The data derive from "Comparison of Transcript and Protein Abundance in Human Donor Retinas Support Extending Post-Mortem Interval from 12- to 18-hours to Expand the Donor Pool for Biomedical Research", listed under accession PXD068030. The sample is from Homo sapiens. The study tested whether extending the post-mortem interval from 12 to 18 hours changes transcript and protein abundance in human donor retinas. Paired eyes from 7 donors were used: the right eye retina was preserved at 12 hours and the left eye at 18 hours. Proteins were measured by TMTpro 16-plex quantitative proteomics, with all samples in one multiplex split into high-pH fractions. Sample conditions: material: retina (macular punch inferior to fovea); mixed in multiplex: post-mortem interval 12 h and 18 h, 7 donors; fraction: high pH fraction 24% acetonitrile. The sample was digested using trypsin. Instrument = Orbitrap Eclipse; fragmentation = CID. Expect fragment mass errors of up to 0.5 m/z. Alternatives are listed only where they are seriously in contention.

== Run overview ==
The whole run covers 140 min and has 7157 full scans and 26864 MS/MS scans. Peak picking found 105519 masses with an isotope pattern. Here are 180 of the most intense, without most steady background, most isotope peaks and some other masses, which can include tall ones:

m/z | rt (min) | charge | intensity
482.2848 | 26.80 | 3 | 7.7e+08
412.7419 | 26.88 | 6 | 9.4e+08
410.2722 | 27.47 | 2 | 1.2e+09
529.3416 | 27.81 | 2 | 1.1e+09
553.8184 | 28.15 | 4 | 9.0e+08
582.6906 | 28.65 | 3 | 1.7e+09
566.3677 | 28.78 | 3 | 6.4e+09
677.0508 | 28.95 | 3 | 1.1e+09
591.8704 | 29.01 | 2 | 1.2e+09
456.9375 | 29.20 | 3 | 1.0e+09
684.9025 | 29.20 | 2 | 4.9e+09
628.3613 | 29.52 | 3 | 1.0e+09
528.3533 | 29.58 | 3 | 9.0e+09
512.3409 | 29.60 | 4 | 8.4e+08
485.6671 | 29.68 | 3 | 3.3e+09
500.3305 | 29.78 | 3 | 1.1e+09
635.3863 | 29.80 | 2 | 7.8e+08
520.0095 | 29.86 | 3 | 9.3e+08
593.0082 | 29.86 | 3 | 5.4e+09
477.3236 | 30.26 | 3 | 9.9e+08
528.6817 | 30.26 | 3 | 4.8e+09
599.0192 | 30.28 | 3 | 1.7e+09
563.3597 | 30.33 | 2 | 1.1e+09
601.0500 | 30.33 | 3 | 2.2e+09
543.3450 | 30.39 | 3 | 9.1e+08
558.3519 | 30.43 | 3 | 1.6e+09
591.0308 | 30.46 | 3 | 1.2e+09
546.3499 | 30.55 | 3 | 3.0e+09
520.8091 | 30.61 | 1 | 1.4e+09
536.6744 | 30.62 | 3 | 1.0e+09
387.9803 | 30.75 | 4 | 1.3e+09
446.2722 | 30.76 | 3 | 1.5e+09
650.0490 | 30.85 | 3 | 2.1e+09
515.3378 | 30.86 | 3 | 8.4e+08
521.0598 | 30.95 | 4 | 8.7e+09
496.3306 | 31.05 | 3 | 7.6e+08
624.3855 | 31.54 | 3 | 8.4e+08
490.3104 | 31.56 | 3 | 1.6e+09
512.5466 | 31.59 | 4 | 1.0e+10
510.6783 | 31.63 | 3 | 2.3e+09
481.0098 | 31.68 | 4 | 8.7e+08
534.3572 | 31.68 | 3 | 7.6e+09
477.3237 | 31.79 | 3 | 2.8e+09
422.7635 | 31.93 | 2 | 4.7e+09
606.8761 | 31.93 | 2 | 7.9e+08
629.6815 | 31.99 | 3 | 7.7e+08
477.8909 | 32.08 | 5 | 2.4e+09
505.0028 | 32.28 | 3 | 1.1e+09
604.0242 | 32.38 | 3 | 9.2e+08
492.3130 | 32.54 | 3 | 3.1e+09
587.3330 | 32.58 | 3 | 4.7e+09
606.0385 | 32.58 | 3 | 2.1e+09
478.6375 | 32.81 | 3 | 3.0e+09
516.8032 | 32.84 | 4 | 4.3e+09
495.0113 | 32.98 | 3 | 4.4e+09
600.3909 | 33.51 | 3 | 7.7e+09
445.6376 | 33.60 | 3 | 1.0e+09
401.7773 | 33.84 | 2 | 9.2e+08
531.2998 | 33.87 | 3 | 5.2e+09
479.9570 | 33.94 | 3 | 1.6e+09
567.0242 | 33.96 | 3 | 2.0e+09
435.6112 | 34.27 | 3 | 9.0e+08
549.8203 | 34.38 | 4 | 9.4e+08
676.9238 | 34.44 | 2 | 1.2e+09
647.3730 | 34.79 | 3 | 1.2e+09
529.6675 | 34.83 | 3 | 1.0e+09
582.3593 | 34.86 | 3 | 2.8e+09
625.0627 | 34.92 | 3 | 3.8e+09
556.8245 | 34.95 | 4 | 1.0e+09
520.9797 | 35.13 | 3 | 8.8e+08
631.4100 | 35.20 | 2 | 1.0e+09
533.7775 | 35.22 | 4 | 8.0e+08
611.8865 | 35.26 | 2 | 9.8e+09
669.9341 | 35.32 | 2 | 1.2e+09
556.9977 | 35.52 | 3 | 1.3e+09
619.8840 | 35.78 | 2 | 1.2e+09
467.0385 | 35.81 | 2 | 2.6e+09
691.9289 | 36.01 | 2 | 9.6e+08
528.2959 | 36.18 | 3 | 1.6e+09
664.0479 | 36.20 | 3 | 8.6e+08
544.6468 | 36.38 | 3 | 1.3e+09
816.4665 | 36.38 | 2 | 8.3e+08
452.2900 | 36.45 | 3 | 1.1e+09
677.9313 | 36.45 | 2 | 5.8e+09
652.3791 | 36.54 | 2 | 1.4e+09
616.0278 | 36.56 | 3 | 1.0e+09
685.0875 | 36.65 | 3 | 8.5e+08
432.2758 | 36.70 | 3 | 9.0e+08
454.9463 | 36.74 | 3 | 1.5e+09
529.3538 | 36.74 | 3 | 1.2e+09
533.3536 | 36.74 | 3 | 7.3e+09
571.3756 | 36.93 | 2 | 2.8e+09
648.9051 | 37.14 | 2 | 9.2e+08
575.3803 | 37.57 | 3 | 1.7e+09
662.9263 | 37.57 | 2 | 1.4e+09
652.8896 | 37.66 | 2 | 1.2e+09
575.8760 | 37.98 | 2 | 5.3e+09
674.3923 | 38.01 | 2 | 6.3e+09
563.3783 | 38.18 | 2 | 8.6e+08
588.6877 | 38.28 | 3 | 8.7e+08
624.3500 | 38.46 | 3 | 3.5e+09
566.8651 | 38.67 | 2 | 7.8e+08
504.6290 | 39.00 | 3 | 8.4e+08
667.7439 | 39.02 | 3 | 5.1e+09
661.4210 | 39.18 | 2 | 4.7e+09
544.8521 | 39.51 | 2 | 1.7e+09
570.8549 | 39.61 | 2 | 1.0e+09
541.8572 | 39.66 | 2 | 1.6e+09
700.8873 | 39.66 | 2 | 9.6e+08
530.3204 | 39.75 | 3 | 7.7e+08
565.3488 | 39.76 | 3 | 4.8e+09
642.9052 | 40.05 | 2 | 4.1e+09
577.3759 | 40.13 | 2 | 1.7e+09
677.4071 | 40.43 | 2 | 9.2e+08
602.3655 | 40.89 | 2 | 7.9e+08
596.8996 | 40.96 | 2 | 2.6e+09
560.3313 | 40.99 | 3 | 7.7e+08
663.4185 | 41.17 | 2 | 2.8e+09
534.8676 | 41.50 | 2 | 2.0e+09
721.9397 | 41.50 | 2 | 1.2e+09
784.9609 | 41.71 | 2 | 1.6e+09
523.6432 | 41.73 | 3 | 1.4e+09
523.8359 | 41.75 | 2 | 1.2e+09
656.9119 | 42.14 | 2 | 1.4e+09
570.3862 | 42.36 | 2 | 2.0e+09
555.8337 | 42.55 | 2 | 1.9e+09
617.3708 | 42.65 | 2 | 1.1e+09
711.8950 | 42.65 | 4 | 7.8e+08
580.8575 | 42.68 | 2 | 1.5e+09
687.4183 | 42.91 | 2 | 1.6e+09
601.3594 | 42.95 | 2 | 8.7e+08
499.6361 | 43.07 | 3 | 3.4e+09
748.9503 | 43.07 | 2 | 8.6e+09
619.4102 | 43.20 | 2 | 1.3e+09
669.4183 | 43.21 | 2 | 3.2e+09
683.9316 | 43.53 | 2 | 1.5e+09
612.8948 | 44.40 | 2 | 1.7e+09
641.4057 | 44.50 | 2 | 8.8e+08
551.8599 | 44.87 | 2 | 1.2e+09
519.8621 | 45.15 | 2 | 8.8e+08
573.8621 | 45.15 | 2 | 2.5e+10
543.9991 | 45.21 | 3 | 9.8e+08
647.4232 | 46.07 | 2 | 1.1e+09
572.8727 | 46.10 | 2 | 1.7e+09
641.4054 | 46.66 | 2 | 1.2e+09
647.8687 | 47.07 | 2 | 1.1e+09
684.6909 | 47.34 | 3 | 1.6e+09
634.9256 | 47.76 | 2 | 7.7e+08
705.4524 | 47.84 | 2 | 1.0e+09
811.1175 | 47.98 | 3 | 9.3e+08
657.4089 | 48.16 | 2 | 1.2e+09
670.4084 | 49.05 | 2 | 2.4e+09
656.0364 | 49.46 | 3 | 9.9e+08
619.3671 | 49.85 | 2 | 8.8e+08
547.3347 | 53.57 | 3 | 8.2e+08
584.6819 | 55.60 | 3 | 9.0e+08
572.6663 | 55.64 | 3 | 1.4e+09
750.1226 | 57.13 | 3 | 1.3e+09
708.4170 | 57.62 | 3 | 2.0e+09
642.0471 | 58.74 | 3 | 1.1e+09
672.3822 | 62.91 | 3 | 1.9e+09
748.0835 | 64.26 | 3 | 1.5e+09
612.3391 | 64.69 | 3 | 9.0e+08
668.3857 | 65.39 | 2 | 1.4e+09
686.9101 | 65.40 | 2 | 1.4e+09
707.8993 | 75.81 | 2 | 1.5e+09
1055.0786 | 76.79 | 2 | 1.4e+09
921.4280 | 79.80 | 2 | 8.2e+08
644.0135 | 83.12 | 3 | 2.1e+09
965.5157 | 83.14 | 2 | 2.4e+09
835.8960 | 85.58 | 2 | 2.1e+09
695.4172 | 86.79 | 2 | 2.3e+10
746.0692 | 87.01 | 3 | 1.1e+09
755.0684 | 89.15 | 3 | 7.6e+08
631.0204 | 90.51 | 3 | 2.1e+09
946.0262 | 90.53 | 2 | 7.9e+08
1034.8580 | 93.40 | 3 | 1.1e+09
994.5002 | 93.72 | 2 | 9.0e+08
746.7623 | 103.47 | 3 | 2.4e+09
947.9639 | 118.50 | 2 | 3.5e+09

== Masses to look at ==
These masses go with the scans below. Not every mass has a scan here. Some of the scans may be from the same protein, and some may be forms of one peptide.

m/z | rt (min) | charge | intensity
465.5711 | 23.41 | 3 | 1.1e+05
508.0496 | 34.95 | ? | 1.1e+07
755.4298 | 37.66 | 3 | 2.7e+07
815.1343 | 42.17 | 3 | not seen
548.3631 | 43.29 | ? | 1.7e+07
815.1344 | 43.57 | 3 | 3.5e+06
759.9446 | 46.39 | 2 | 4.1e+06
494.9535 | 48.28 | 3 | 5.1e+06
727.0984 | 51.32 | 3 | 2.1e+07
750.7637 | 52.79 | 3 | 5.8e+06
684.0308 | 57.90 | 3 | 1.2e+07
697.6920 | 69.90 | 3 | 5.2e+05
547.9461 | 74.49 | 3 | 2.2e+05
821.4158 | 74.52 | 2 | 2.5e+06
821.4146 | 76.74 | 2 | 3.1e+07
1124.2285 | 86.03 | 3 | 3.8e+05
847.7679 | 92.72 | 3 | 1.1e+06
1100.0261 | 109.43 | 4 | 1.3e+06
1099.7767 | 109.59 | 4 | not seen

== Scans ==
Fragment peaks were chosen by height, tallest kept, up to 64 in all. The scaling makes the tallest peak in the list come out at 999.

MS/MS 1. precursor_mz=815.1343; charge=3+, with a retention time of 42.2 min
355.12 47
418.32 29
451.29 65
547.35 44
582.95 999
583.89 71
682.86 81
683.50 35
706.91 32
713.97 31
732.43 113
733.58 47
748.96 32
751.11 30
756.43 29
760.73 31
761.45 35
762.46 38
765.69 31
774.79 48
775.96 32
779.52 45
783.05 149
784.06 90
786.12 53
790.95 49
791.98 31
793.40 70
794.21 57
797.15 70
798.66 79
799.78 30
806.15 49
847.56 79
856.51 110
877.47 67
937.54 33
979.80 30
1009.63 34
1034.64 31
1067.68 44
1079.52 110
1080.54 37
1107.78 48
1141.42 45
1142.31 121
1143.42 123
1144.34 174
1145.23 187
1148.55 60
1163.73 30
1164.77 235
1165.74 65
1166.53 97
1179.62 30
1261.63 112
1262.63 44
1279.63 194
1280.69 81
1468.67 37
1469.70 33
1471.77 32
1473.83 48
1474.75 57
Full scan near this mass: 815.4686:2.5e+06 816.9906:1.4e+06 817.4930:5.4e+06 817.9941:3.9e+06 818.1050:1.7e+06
Peak annotations: y1 (451.29), y4 (1067.68), y5 (1164.77), y5²⁺ (582.95), y7²⁺ (682.86), b1 (418.32), b2 (547.35), b4 (762.46), b5 (877.47), b7 (1079.52), b8 (1166.53), b9 (1279.63), b11 (1473.83), b8-H2O (1148.55), b9-H2O (1261.63), b7+i (1080.54), y5+i (1165.74), b9+i (1280.69)
Ranking:
* (+304.21)-LESQDSDSIPPSK(+304.21)K(+304.21) (high, 99%)

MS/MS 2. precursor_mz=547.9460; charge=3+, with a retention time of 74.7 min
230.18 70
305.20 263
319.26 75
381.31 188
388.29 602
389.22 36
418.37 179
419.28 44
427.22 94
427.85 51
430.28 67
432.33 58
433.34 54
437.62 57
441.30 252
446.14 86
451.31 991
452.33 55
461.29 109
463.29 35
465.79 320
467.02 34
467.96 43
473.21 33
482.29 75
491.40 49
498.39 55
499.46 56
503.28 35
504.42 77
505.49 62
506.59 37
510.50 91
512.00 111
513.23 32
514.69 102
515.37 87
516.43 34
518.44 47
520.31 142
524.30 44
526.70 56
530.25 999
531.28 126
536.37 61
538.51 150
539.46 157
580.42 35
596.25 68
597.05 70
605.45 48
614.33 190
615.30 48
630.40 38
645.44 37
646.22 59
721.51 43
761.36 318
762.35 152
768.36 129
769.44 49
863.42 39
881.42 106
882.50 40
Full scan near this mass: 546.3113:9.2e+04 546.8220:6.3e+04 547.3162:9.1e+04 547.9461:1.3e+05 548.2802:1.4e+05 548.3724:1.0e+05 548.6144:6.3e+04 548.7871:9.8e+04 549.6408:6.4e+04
Peak annotations: y3 (451.31), y4 (614.33), y5 (761.36), y5²⁺ (381.31), y9²⁺ (605.45), b4 (768.36), b5 (881.42), b5²⁺ (441.30), y2-NH3 (305.20), b5-H2O (863.42), b6²⁺ or y8-H2O²⁺ (514.69), y3+i (452.33), y4+i (615.30), y5+i (762.35), b4+i (769.44), b5+i (882.50)
Ranking:
* (+304.21)-QYDGIFYEFR (high, 99%)

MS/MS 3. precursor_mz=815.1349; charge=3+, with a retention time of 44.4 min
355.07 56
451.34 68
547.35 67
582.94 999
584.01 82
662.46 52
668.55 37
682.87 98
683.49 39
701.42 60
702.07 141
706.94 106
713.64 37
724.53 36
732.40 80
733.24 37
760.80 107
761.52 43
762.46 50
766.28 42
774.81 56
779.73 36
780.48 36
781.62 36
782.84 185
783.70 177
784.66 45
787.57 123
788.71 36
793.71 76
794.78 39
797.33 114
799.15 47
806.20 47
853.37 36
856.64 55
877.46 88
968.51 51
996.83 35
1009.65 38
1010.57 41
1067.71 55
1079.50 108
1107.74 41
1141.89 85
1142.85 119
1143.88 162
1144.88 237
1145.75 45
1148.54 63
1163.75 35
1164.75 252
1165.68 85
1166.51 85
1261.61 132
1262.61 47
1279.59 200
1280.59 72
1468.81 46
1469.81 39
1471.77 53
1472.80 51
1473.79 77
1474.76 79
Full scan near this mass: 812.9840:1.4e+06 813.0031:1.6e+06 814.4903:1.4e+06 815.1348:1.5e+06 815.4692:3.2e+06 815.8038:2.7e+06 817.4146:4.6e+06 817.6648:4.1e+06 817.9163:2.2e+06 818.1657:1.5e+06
Same precursor as scan 1, but 2 min later. Recurring here: that scan's b8, b9, b11, y1, y4, y5, y5²⁺ and y7²⁺.
Peak annotations: y1 (451.34), y4 (1067.71), y5 (1164.75), y5²⁺ (582.94), y7²⁺ (682.87), b2 (547.35), b4 (762.46), b5 (877.46), b7 (1079.50), b8 (1166.51), b9 (1279.59), b11 (1473.79), b8-H2O (1148.54), b9-H2O (1261.61), y5+i (1165.68), b9+i (1280.59), b11+i (1474.76)
Ranking:
* (+304.21)-LESQDSDSIPPSK(+304.21)K(+304.21) (high, 99%)

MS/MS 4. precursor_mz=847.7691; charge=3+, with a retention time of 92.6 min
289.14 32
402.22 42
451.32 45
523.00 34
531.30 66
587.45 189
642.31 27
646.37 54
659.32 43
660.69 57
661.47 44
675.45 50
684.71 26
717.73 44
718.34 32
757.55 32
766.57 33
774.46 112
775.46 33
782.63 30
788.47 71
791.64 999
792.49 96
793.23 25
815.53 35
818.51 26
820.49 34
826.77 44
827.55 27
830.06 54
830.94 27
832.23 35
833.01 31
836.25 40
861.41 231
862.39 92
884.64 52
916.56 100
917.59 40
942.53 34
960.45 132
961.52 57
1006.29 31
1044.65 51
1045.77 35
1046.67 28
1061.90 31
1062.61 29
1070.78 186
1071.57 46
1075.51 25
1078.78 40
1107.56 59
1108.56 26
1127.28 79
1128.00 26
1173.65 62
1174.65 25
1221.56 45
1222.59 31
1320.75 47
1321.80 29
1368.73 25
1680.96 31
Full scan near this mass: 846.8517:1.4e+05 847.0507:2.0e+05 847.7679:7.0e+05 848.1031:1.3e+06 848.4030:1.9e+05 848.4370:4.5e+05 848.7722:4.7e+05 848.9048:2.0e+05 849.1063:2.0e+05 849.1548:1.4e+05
Peak annotations: y2 (289.14), y3 (402.22), y4 (531.30), y5 (659.32), y6 (774.46), y7 (861.41), y8 (960.45), y9 (1107.56), y10 (1221.56), y11 (1368.73), y17²⁺ (1062.61), b3 (675.45), b4 (788.47), b5 (916.56), b6 (1044.65), b7 (1173.65), b7²⁺ (587.45), b8 (1320.75), b10²⁺ (791.64), b11 (1680.96), b12²⁺ (884.64), b15²⁺ (1070.78), b16²⁺ (1127.28), y5-NH3 (642.31), y6+i (775.46), y7+i (862.39), b5+i (917.59), y8+i (961.52), b6+i (1045.77), y9+i (1108.56), b7+i (1174.65), y10+i (1222.59), b8+i (1321.80)
Ranking:
* (+304.21)-LEQLQQEFNFVSDQELNR (high, 99%)

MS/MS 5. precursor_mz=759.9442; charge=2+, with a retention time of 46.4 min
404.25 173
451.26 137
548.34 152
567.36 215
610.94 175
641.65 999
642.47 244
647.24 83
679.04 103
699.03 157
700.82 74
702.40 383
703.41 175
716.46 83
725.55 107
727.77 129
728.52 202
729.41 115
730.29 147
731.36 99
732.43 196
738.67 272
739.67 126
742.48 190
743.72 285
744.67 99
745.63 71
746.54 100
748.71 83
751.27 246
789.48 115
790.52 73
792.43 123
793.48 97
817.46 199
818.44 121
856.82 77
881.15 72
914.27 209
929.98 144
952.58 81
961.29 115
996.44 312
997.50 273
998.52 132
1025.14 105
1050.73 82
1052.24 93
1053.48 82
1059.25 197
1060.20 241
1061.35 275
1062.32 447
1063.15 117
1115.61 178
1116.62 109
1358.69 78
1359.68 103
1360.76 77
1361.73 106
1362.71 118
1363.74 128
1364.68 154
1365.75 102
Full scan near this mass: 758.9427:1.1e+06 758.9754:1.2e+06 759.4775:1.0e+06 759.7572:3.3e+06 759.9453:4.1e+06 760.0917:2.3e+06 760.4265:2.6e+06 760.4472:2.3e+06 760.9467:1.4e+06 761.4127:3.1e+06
Peak annotations: y1 (451.26), y2 (548.34), y5 (789.48), y6 (952.58), y7 (1115.61), b1 (404.25), b2 (567.36), b3 (730.29), b4 (817.46), y4 or a3 (702.40), y5+i (790.52), b4+i (818.44), y7+i (1116.62)
Ranking:
* (+304.21)-VYYSPGPK(+304.21) (high, 99%)

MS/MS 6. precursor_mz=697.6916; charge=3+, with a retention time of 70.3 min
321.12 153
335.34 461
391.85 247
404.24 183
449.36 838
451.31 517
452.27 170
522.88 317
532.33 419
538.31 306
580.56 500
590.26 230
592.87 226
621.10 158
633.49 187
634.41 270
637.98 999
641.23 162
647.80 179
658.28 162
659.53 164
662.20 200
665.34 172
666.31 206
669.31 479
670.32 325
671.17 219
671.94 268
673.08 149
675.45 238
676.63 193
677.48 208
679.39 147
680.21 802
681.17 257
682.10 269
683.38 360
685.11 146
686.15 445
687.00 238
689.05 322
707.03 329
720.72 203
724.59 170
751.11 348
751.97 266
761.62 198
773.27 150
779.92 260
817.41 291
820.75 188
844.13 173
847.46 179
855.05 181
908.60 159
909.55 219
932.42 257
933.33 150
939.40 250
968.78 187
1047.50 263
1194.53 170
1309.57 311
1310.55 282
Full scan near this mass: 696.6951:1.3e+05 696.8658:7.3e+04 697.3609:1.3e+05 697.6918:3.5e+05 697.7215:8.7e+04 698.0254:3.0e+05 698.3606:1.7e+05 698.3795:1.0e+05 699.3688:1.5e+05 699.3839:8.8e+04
Peak annotations: y4 (590.26), y6 (817.41), y7 (932.42), y8 (1047.50), y9 (1194.53), y10 (1309.57), b3 (532.33), b4 (669.31), b4²⁺ (335.34), b5²⁺ (391.85), b6²⁺ (449.36), b7²⁺ (522.88), b8²⁺ (580.56), b9²⁺ (637.98), b13²⁺ (908.60), y3 or b1 (404.24), y7+i (933.33), y10+i (1310.55)
Ranking:
* (+304.21)-VAGHIDFDDLNWQTR (high, 99%)

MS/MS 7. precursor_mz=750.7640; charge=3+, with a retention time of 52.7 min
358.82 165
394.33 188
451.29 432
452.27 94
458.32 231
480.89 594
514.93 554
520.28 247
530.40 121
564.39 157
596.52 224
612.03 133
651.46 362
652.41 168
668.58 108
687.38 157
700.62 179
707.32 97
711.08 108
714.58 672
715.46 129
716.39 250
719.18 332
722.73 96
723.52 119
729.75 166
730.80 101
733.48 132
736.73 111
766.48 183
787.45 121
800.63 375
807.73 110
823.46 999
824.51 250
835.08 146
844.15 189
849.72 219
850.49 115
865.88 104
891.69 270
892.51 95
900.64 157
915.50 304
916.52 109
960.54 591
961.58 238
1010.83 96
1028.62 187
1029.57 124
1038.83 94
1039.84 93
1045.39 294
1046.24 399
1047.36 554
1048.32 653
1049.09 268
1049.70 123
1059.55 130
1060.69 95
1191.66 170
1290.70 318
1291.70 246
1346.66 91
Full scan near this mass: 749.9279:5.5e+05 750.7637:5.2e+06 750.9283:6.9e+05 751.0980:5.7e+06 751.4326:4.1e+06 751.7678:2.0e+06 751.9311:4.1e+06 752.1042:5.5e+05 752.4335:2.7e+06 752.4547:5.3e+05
Peak annotations: y1 (451.29), y2 (564.39), y3 (651.46), y4 (766.48), y5 (823.46), y6 (960.54), y6²⁺ (480.89), y7 (1059.55), y7²⁺ (530.40), y8²⁺ (612.03), y9²⁺ (668.58), y13²⁺ (865.88), b2 (520.28), b4 (716.39), b5 (787.45), b6 (915.50), b7 (1028.62), b7²⁺ (514.93), b8 (1191.66), b8²⁺ (596.52), b9 (1290.70), b10²⁺ (714.58), b12²⁺ (800.63), b13²⁺ (844.15), b14²⁺ (900.64), y10-H2O²⁺ (723.52), b13-H2O²⁺ (835.08), b14-H2O²⁺ (891.69), y1+i (452.27), y3+i (652.41), y5+i (824.51), b6+i (916.52), y6+i (961.58), b7+i (1029.57), y7+i (1060.69), b9+i (1291.70)
Ranking:
* (+304.21)-SQPVAQIYVHGDSLK(+304.21) (high, 99%)

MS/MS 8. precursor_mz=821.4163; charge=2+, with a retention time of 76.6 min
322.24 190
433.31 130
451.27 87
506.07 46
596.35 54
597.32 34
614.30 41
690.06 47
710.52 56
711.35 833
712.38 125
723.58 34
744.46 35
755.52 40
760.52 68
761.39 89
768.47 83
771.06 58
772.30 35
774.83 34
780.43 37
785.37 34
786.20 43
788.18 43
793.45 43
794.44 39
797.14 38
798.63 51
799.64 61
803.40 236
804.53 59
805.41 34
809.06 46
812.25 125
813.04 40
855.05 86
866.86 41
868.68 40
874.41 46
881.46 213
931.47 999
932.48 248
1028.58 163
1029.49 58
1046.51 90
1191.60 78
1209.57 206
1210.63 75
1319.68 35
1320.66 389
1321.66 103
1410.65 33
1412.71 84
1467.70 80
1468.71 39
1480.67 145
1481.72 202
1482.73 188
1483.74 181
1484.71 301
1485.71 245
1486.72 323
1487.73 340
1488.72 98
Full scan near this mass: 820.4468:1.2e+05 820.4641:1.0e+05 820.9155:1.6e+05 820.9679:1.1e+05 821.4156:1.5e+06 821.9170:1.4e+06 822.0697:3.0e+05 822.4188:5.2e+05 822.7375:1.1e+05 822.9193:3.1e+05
Same neutral mass as scan 2, at another charge, but 2 min later. The peaks in common include scan 2's b4, b5, y3, y4 and y5.
Peak annotations: y2 (322.24), y3 (451.27), y4 (614.30), y5 (761.39), y6 (874.41), y7 (931.47), y8 (1046.51), y9 (1209.57), b1 (433.31), b3 (711.35), b4 (768.47), b5 (881.46), b6 (1028.58), b8 (1320.66), b9 (1467.70), p-H2O²⁺ (812.25), b3+i (712.38), y7+i (932.48), y9+i (1210.63), b8+i (1321.66), b9+i (1468.71)
Ranking:
* (+304.21)-QYDGIFYEFR (high, 99%)

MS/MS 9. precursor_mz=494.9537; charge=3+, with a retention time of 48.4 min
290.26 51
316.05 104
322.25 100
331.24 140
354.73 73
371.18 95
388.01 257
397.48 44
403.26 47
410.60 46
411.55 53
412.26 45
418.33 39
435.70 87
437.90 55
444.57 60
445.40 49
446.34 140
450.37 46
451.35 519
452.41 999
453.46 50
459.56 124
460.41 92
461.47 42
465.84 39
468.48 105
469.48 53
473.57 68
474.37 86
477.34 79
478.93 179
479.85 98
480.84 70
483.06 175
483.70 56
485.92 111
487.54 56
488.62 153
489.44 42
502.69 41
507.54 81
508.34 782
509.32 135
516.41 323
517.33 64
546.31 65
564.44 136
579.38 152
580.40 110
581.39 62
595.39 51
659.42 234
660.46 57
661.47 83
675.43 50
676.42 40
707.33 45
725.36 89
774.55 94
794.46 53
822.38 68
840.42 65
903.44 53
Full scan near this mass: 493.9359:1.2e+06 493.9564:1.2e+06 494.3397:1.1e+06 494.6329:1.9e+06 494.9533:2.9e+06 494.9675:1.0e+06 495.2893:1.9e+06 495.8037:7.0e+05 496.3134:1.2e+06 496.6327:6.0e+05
Peak annotations: y1 (451.35), y2 (508.34), y3 (595.39), b1 (468.48), b4 (725.36), b6²⁺ (488.62), b7²⁺ (516.41), y2+i (509.32)
Ranking:
* (+304.21)-YLGSYSGK(+304.21) (high, 99%)

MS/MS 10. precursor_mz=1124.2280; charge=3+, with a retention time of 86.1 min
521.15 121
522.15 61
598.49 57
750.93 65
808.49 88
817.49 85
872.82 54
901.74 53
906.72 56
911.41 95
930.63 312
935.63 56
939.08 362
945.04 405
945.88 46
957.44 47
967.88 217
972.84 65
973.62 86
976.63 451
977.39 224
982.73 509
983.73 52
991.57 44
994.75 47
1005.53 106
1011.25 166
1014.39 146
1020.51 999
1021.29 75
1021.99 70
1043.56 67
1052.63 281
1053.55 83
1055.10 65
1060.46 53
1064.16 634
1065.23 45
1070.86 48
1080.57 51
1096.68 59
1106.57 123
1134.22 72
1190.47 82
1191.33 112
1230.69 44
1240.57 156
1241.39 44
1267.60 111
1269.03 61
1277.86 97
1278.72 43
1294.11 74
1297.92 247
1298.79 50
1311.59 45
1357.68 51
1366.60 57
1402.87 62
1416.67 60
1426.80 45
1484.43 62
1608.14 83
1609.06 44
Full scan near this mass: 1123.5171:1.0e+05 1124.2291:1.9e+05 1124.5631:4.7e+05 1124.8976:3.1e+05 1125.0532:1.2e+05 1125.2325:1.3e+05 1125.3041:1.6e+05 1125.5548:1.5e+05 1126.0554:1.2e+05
Peak annotations: y8 (991.57), y10 (1267.60), y19²⁺ (1277.86), y21²⁺ (1402.87), y22²⁺ (1484.43), b4 (817.49), b8²⁺ (750.93), b9²⁺ (808.49), b11²⁺ (930.63), b13²⁺ (1052.63), b14²⁺ (1134.22), b15²⁺ (1190.47), b16²⁺ (1240.57), b17²⁺ (1297.92), b18³⁺ (911.41), b19²⁺ (1416.67), b19³⁺ (945.04), b20³⁺ (982.73), b21³⁺ (1020.51), b22³⁺ (1064.16), y4-H2O (521.15), y8-H2O (973.62), b13-H2O²⁺ (1043.56)
Ranking:
* (+304.21)-VYYSPGPK(+304.21)DEDEDYIVDHTIIMY (high, 99%)

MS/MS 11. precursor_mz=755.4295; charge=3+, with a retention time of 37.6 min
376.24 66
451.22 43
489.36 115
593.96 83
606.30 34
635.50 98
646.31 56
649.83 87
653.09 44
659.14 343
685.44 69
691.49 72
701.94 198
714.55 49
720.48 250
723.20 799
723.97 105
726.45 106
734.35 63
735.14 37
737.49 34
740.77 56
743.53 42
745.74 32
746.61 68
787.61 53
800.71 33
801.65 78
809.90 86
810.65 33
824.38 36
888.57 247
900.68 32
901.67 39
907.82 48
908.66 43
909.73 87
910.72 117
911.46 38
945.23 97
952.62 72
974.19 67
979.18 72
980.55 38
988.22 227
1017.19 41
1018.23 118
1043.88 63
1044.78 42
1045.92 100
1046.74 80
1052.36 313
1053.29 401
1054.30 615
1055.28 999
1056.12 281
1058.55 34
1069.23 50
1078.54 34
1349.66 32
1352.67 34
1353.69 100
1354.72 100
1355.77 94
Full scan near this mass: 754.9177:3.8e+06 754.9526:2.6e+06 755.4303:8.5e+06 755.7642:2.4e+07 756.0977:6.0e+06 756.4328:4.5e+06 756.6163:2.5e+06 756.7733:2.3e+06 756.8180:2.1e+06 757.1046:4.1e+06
Peak annotations: y7 (646.31), y8 (1078.54), y14²⁺ (888.57), y15²⁺ (945.23), b1 (376.24), b2 (489.36), b4 (685.44), b8²⁺ (593.96), b9²⁺ (809.90), b12²⁺ (952.62), b12³⁺ (635.50), b13²⁺ (988.22), b13³⁺ (659.14), b15³⁺ (720.48), b6-H2O (910.72)
Ranking:
* (+304.21)-AIPVSREEK(+304.21)PTSAPSS (high, 99%)

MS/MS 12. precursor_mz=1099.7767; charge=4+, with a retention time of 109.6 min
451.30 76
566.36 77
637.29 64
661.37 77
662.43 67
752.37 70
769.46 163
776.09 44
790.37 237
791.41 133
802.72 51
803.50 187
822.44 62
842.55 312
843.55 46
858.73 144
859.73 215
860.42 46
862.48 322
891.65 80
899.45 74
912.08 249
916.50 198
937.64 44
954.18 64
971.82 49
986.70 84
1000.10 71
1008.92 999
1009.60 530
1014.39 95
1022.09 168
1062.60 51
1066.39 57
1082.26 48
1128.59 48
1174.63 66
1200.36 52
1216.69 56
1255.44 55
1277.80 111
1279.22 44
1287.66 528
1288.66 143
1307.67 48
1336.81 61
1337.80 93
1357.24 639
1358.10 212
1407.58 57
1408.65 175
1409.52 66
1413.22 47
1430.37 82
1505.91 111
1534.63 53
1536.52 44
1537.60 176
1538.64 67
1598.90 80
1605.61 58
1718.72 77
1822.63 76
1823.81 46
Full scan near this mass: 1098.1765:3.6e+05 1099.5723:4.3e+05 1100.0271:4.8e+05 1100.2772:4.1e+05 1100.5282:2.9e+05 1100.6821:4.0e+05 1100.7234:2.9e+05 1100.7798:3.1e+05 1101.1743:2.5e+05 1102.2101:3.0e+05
Peak annotations: y1 (451.30), y2 (566.36), y3 (637.29), y4 (752.37), y5 (899.45), y6 (1014.39), y7 (1200.36), y11²⁺ (842.55), y14²⁺ (1000.10), y17²⁺ (1174.63), y19²⁺ (1287.66), y19³⁺ (858.73), y21²⁺ (1430.37), y22³⁺ (986.70), b5 (822.44), b12 (1537.60), b12²⁺ (769.46), b13²⁺ (862.48), b14²⁺ (912.08), b21²⁺ (1307.67), b22²⁺ (1357.24), b25²⁺ (1505.91), b26²⁺ (1598.90), y20³⁺ or y12²⁺ (891.65), b12+i (1538.64)
Ranking:
* (+304.21)-VFDGVDASDIDVWVPEPDHSEVPAEWWDFDADK(+304.21) (high, 99%)

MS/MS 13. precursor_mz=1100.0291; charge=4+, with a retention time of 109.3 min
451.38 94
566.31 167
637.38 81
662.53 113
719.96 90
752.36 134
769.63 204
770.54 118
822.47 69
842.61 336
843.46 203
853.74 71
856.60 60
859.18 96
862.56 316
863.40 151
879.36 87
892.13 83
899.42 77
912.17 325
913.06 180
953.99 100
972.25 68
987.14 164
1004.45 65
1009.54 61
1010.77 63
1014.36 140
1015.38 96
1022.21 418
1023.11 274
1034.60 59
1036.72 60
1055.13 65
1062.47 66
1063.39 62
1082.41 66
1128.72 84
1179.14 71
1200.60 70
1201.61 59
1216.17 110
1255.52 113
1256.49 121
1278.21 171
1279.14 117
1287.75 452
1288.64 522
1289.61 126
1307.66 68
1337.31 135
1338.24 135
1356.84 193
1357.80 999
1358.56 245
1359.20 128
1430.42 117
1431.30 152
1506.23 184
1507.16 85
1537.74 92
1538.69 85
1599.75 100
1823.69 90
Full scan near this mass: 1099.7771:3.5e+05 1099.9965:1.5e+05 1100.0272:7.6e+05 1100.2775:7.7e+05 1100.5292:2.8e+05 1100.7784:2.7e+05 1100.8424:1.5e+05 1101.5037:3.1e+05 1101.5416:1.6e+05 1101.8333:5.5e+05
Peak annotations: y1 (451.38), y2 (566.31), y3 (637.38), y4 (752.36), y5 (899.42), y6 (1014.36), y7 (1200.60), y11²⁺ (842.61), y19²⁺ (1287.75), y20²⁺ (1337.31), y21²⁺ (1430.42), y21³⁺ (953.99), y22³⁺ (987.14), b5 (822.47), b10²⁺ (662.53), b11²⁺ (719.96), b12 (1537.74), b12²⁺ (769.63), b13²⁺ (862.56), b14²⁺ (912.17), b21²⁺ (1307.66), y12²⁺ or y20³⁺ (892.13), y6+i (1015.38), y7+i (1201.61), b12+i (1538.69)
Ranking:
* (+304.21)-VFDGVDASDIDVWVPEPDHSEVPAEWWDFDADK(+304.21) via the M+1 peak (fairly high, 90%)

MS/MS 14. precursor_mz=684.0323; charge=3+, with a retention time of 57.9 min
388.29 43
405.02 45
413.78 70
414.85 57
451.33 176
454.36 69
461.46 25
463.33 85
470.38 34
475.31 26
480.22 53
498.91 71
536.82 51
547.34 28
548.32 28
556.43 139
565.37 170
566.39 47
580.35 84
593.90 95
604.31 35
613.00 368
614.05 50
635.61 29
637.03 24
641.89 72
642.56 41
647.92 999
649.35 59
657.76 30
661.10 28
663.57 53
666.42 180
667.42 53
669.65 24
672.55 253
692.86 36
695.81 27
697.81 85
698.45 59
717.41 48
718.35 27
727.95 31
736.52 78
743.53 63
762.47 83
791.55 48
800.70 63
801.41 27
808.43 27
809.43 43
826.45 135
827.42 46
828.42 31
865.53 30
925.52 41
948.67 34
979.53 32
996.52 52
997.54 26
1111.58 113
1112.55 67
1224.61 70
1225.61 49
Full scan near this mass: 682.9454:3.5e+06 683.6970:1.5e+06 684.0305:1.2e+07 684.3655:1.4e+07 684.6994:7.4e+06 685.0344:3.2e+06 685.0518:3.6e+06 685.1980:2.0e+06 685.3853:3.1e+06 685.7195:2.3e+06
Peak annotations: y1 (451.33), y2 (565.37), y3 (666.42), y4 (826.45), b2 (475.31), b5 (762.47), b6 (925.52), b6²⁺ (463.33), b7 (996.52), b8 (1111.58), b8²⁺ (556.43), b9 (1224.61), b9²⁺ (613.00), b10²⁺ (692.86), y3-NH3 (649.35), y4-H2O (808.43), y4-NH3 (809.43), y2+i (566.39), y3+i (667.42), y4+i (827.42), b7+i (997.54), b8+i (1112.55), b9+i (1225.61)
Ranking:
* (+304.21)-GIEGTYADLC(+57.02)TNK(+304.21) (high, 99%)

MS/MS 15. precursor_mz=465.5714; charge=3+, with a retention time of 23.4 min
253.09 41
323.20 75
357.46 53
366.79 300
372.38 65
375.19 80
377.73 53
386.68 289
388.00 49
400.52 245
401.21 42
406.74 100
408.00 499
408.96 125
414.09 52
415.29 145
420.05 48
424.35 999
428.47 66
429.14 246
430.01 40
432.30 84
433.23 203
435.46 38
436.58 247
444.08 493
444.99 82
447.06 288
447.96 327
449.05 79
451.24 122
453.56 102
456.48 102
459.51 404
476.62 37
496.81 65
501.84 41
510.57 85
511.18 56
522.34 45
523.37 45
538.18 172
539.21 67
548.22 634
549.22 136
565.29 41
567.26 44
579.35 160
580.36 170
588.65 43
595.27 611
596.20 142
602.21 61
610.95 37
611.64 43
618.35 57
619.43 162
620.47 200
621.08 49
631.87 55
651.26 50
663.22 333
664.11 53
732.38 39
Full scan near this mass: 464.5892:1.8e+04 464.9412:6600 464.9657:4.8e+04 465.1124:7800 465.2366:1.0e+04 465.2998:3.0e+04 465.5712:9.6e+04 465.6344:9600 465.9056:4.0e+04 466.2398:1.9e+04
Peak annotations: y3 (375.19), y4 (538.18), y5 (595.27), y6 (732.38), y6²⁺ (366.79), y7²⁺ (424.35), b1 (433.23), b2 (548.22), b3 (663.22), b4²⁺ (400.52), b5²⁺ (429.14), b6²⁺ (510.57), b7²⁺ (567.26), y7-H2O²⁺ (415.29), p-H2O³⁺ (459.51), y4+i (539.21), b2+i (549.22), y5+i (596.20), b3+i (664.11)
Ranking:
* (+304.21)-QDDHGYISR (high, 99%)

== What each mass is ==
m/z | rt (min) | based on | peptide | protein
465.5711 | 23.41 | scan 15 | (+304.21)-QDDHGYISR | CRYAA
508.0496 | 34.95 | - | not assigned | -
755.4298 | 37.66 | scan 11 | (+304.21)-AIPVSREEK(+304.21)PTSAPSS | CRYAA
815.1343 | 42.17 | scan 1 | (+304.21)-LESQDSDSIPPSK(+304.21)K(+304.21) | PDC
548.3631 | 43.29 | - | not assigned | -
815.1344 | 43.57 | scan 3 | (+304.21)-LESQDSDSIPPSK(+304.21)K(+304.21) | PDC
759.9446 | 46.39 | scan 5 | (+304.21)-VYYSPGPK(+304.21) | SCO1
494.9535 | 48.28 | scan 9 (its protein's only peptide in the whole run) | (+304.21)-YLGSYSGK(+304.21) | IGSF8 (rests on one peptide)
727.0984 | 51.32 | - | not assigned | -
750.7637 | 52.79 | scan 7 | (+304.21)-SQPVAQIYVHGDSLK(+304.21) | ACSL6
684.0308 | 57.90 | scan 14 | (+304.21)-GIEGTYADLC(+57.02)TNK(+304.21) | ACSL6
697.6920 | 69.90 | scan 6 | (+304.21)-VAGHIDFDDLNWQTR | RDH13
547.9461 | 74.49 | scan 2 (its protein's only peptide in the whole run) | (+304.21)-QYDGIFYEFR | NIPSNAP3A (rests on one peptide)
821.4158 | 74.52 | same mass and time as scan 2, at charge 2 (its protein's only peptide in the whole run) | (+304.21)-QYDGIFYEFR | NIPSNAP3A (rests on one peptide)
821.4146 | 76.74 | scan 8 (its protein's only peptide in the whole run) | (+304.21)-QYDGIFYEFR | NIPSNAP3A (rests on one peptide)
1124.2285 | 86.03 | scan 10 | (+304.21)-VYYSPGPK(+304.21)DEDEDYIVDHTIIMY | SCO1
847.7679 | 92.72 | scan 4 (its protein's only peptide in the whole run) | (+304.21)-LEQLQQEFNFVSDQELNR | CC2D2A (rests on one peptide)
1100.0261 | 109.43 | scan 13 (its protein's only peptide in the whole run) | (+304.21)-VFDGVDASDIDVWVPEPDHSEVPAEWWDFDADK(+304.21) via the M+1 peak | CHD9 (rests on one peptide)
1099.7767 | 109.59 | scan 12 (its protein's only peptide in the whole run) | (+304.21)-VFDGVDASDIDVWVPEPDHSEVPAEWWDFDADK(+304.21) | CHD9 (rests on one peptide)

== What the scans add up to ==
- Scans 5 and 10: 2 peptides of Protein SCO1 homolog, mitochondrial (SCO1, O75880). These scans cover residues 243-265 of its 301 residues.
- Scans 7 and 14: 2 peptides of Long-chain-fatty-acid--CoA ligase 6 (ACSL6, Q9UKU0). These scans cover residues 580-594 and 616-628 of its 697 residues.
- Scans 11 and 15: 2 peptides of Alpha-crystallin A chain (CRYAA, P02489). These scans cover residues 104-112 and 158-173 of its 173 residues.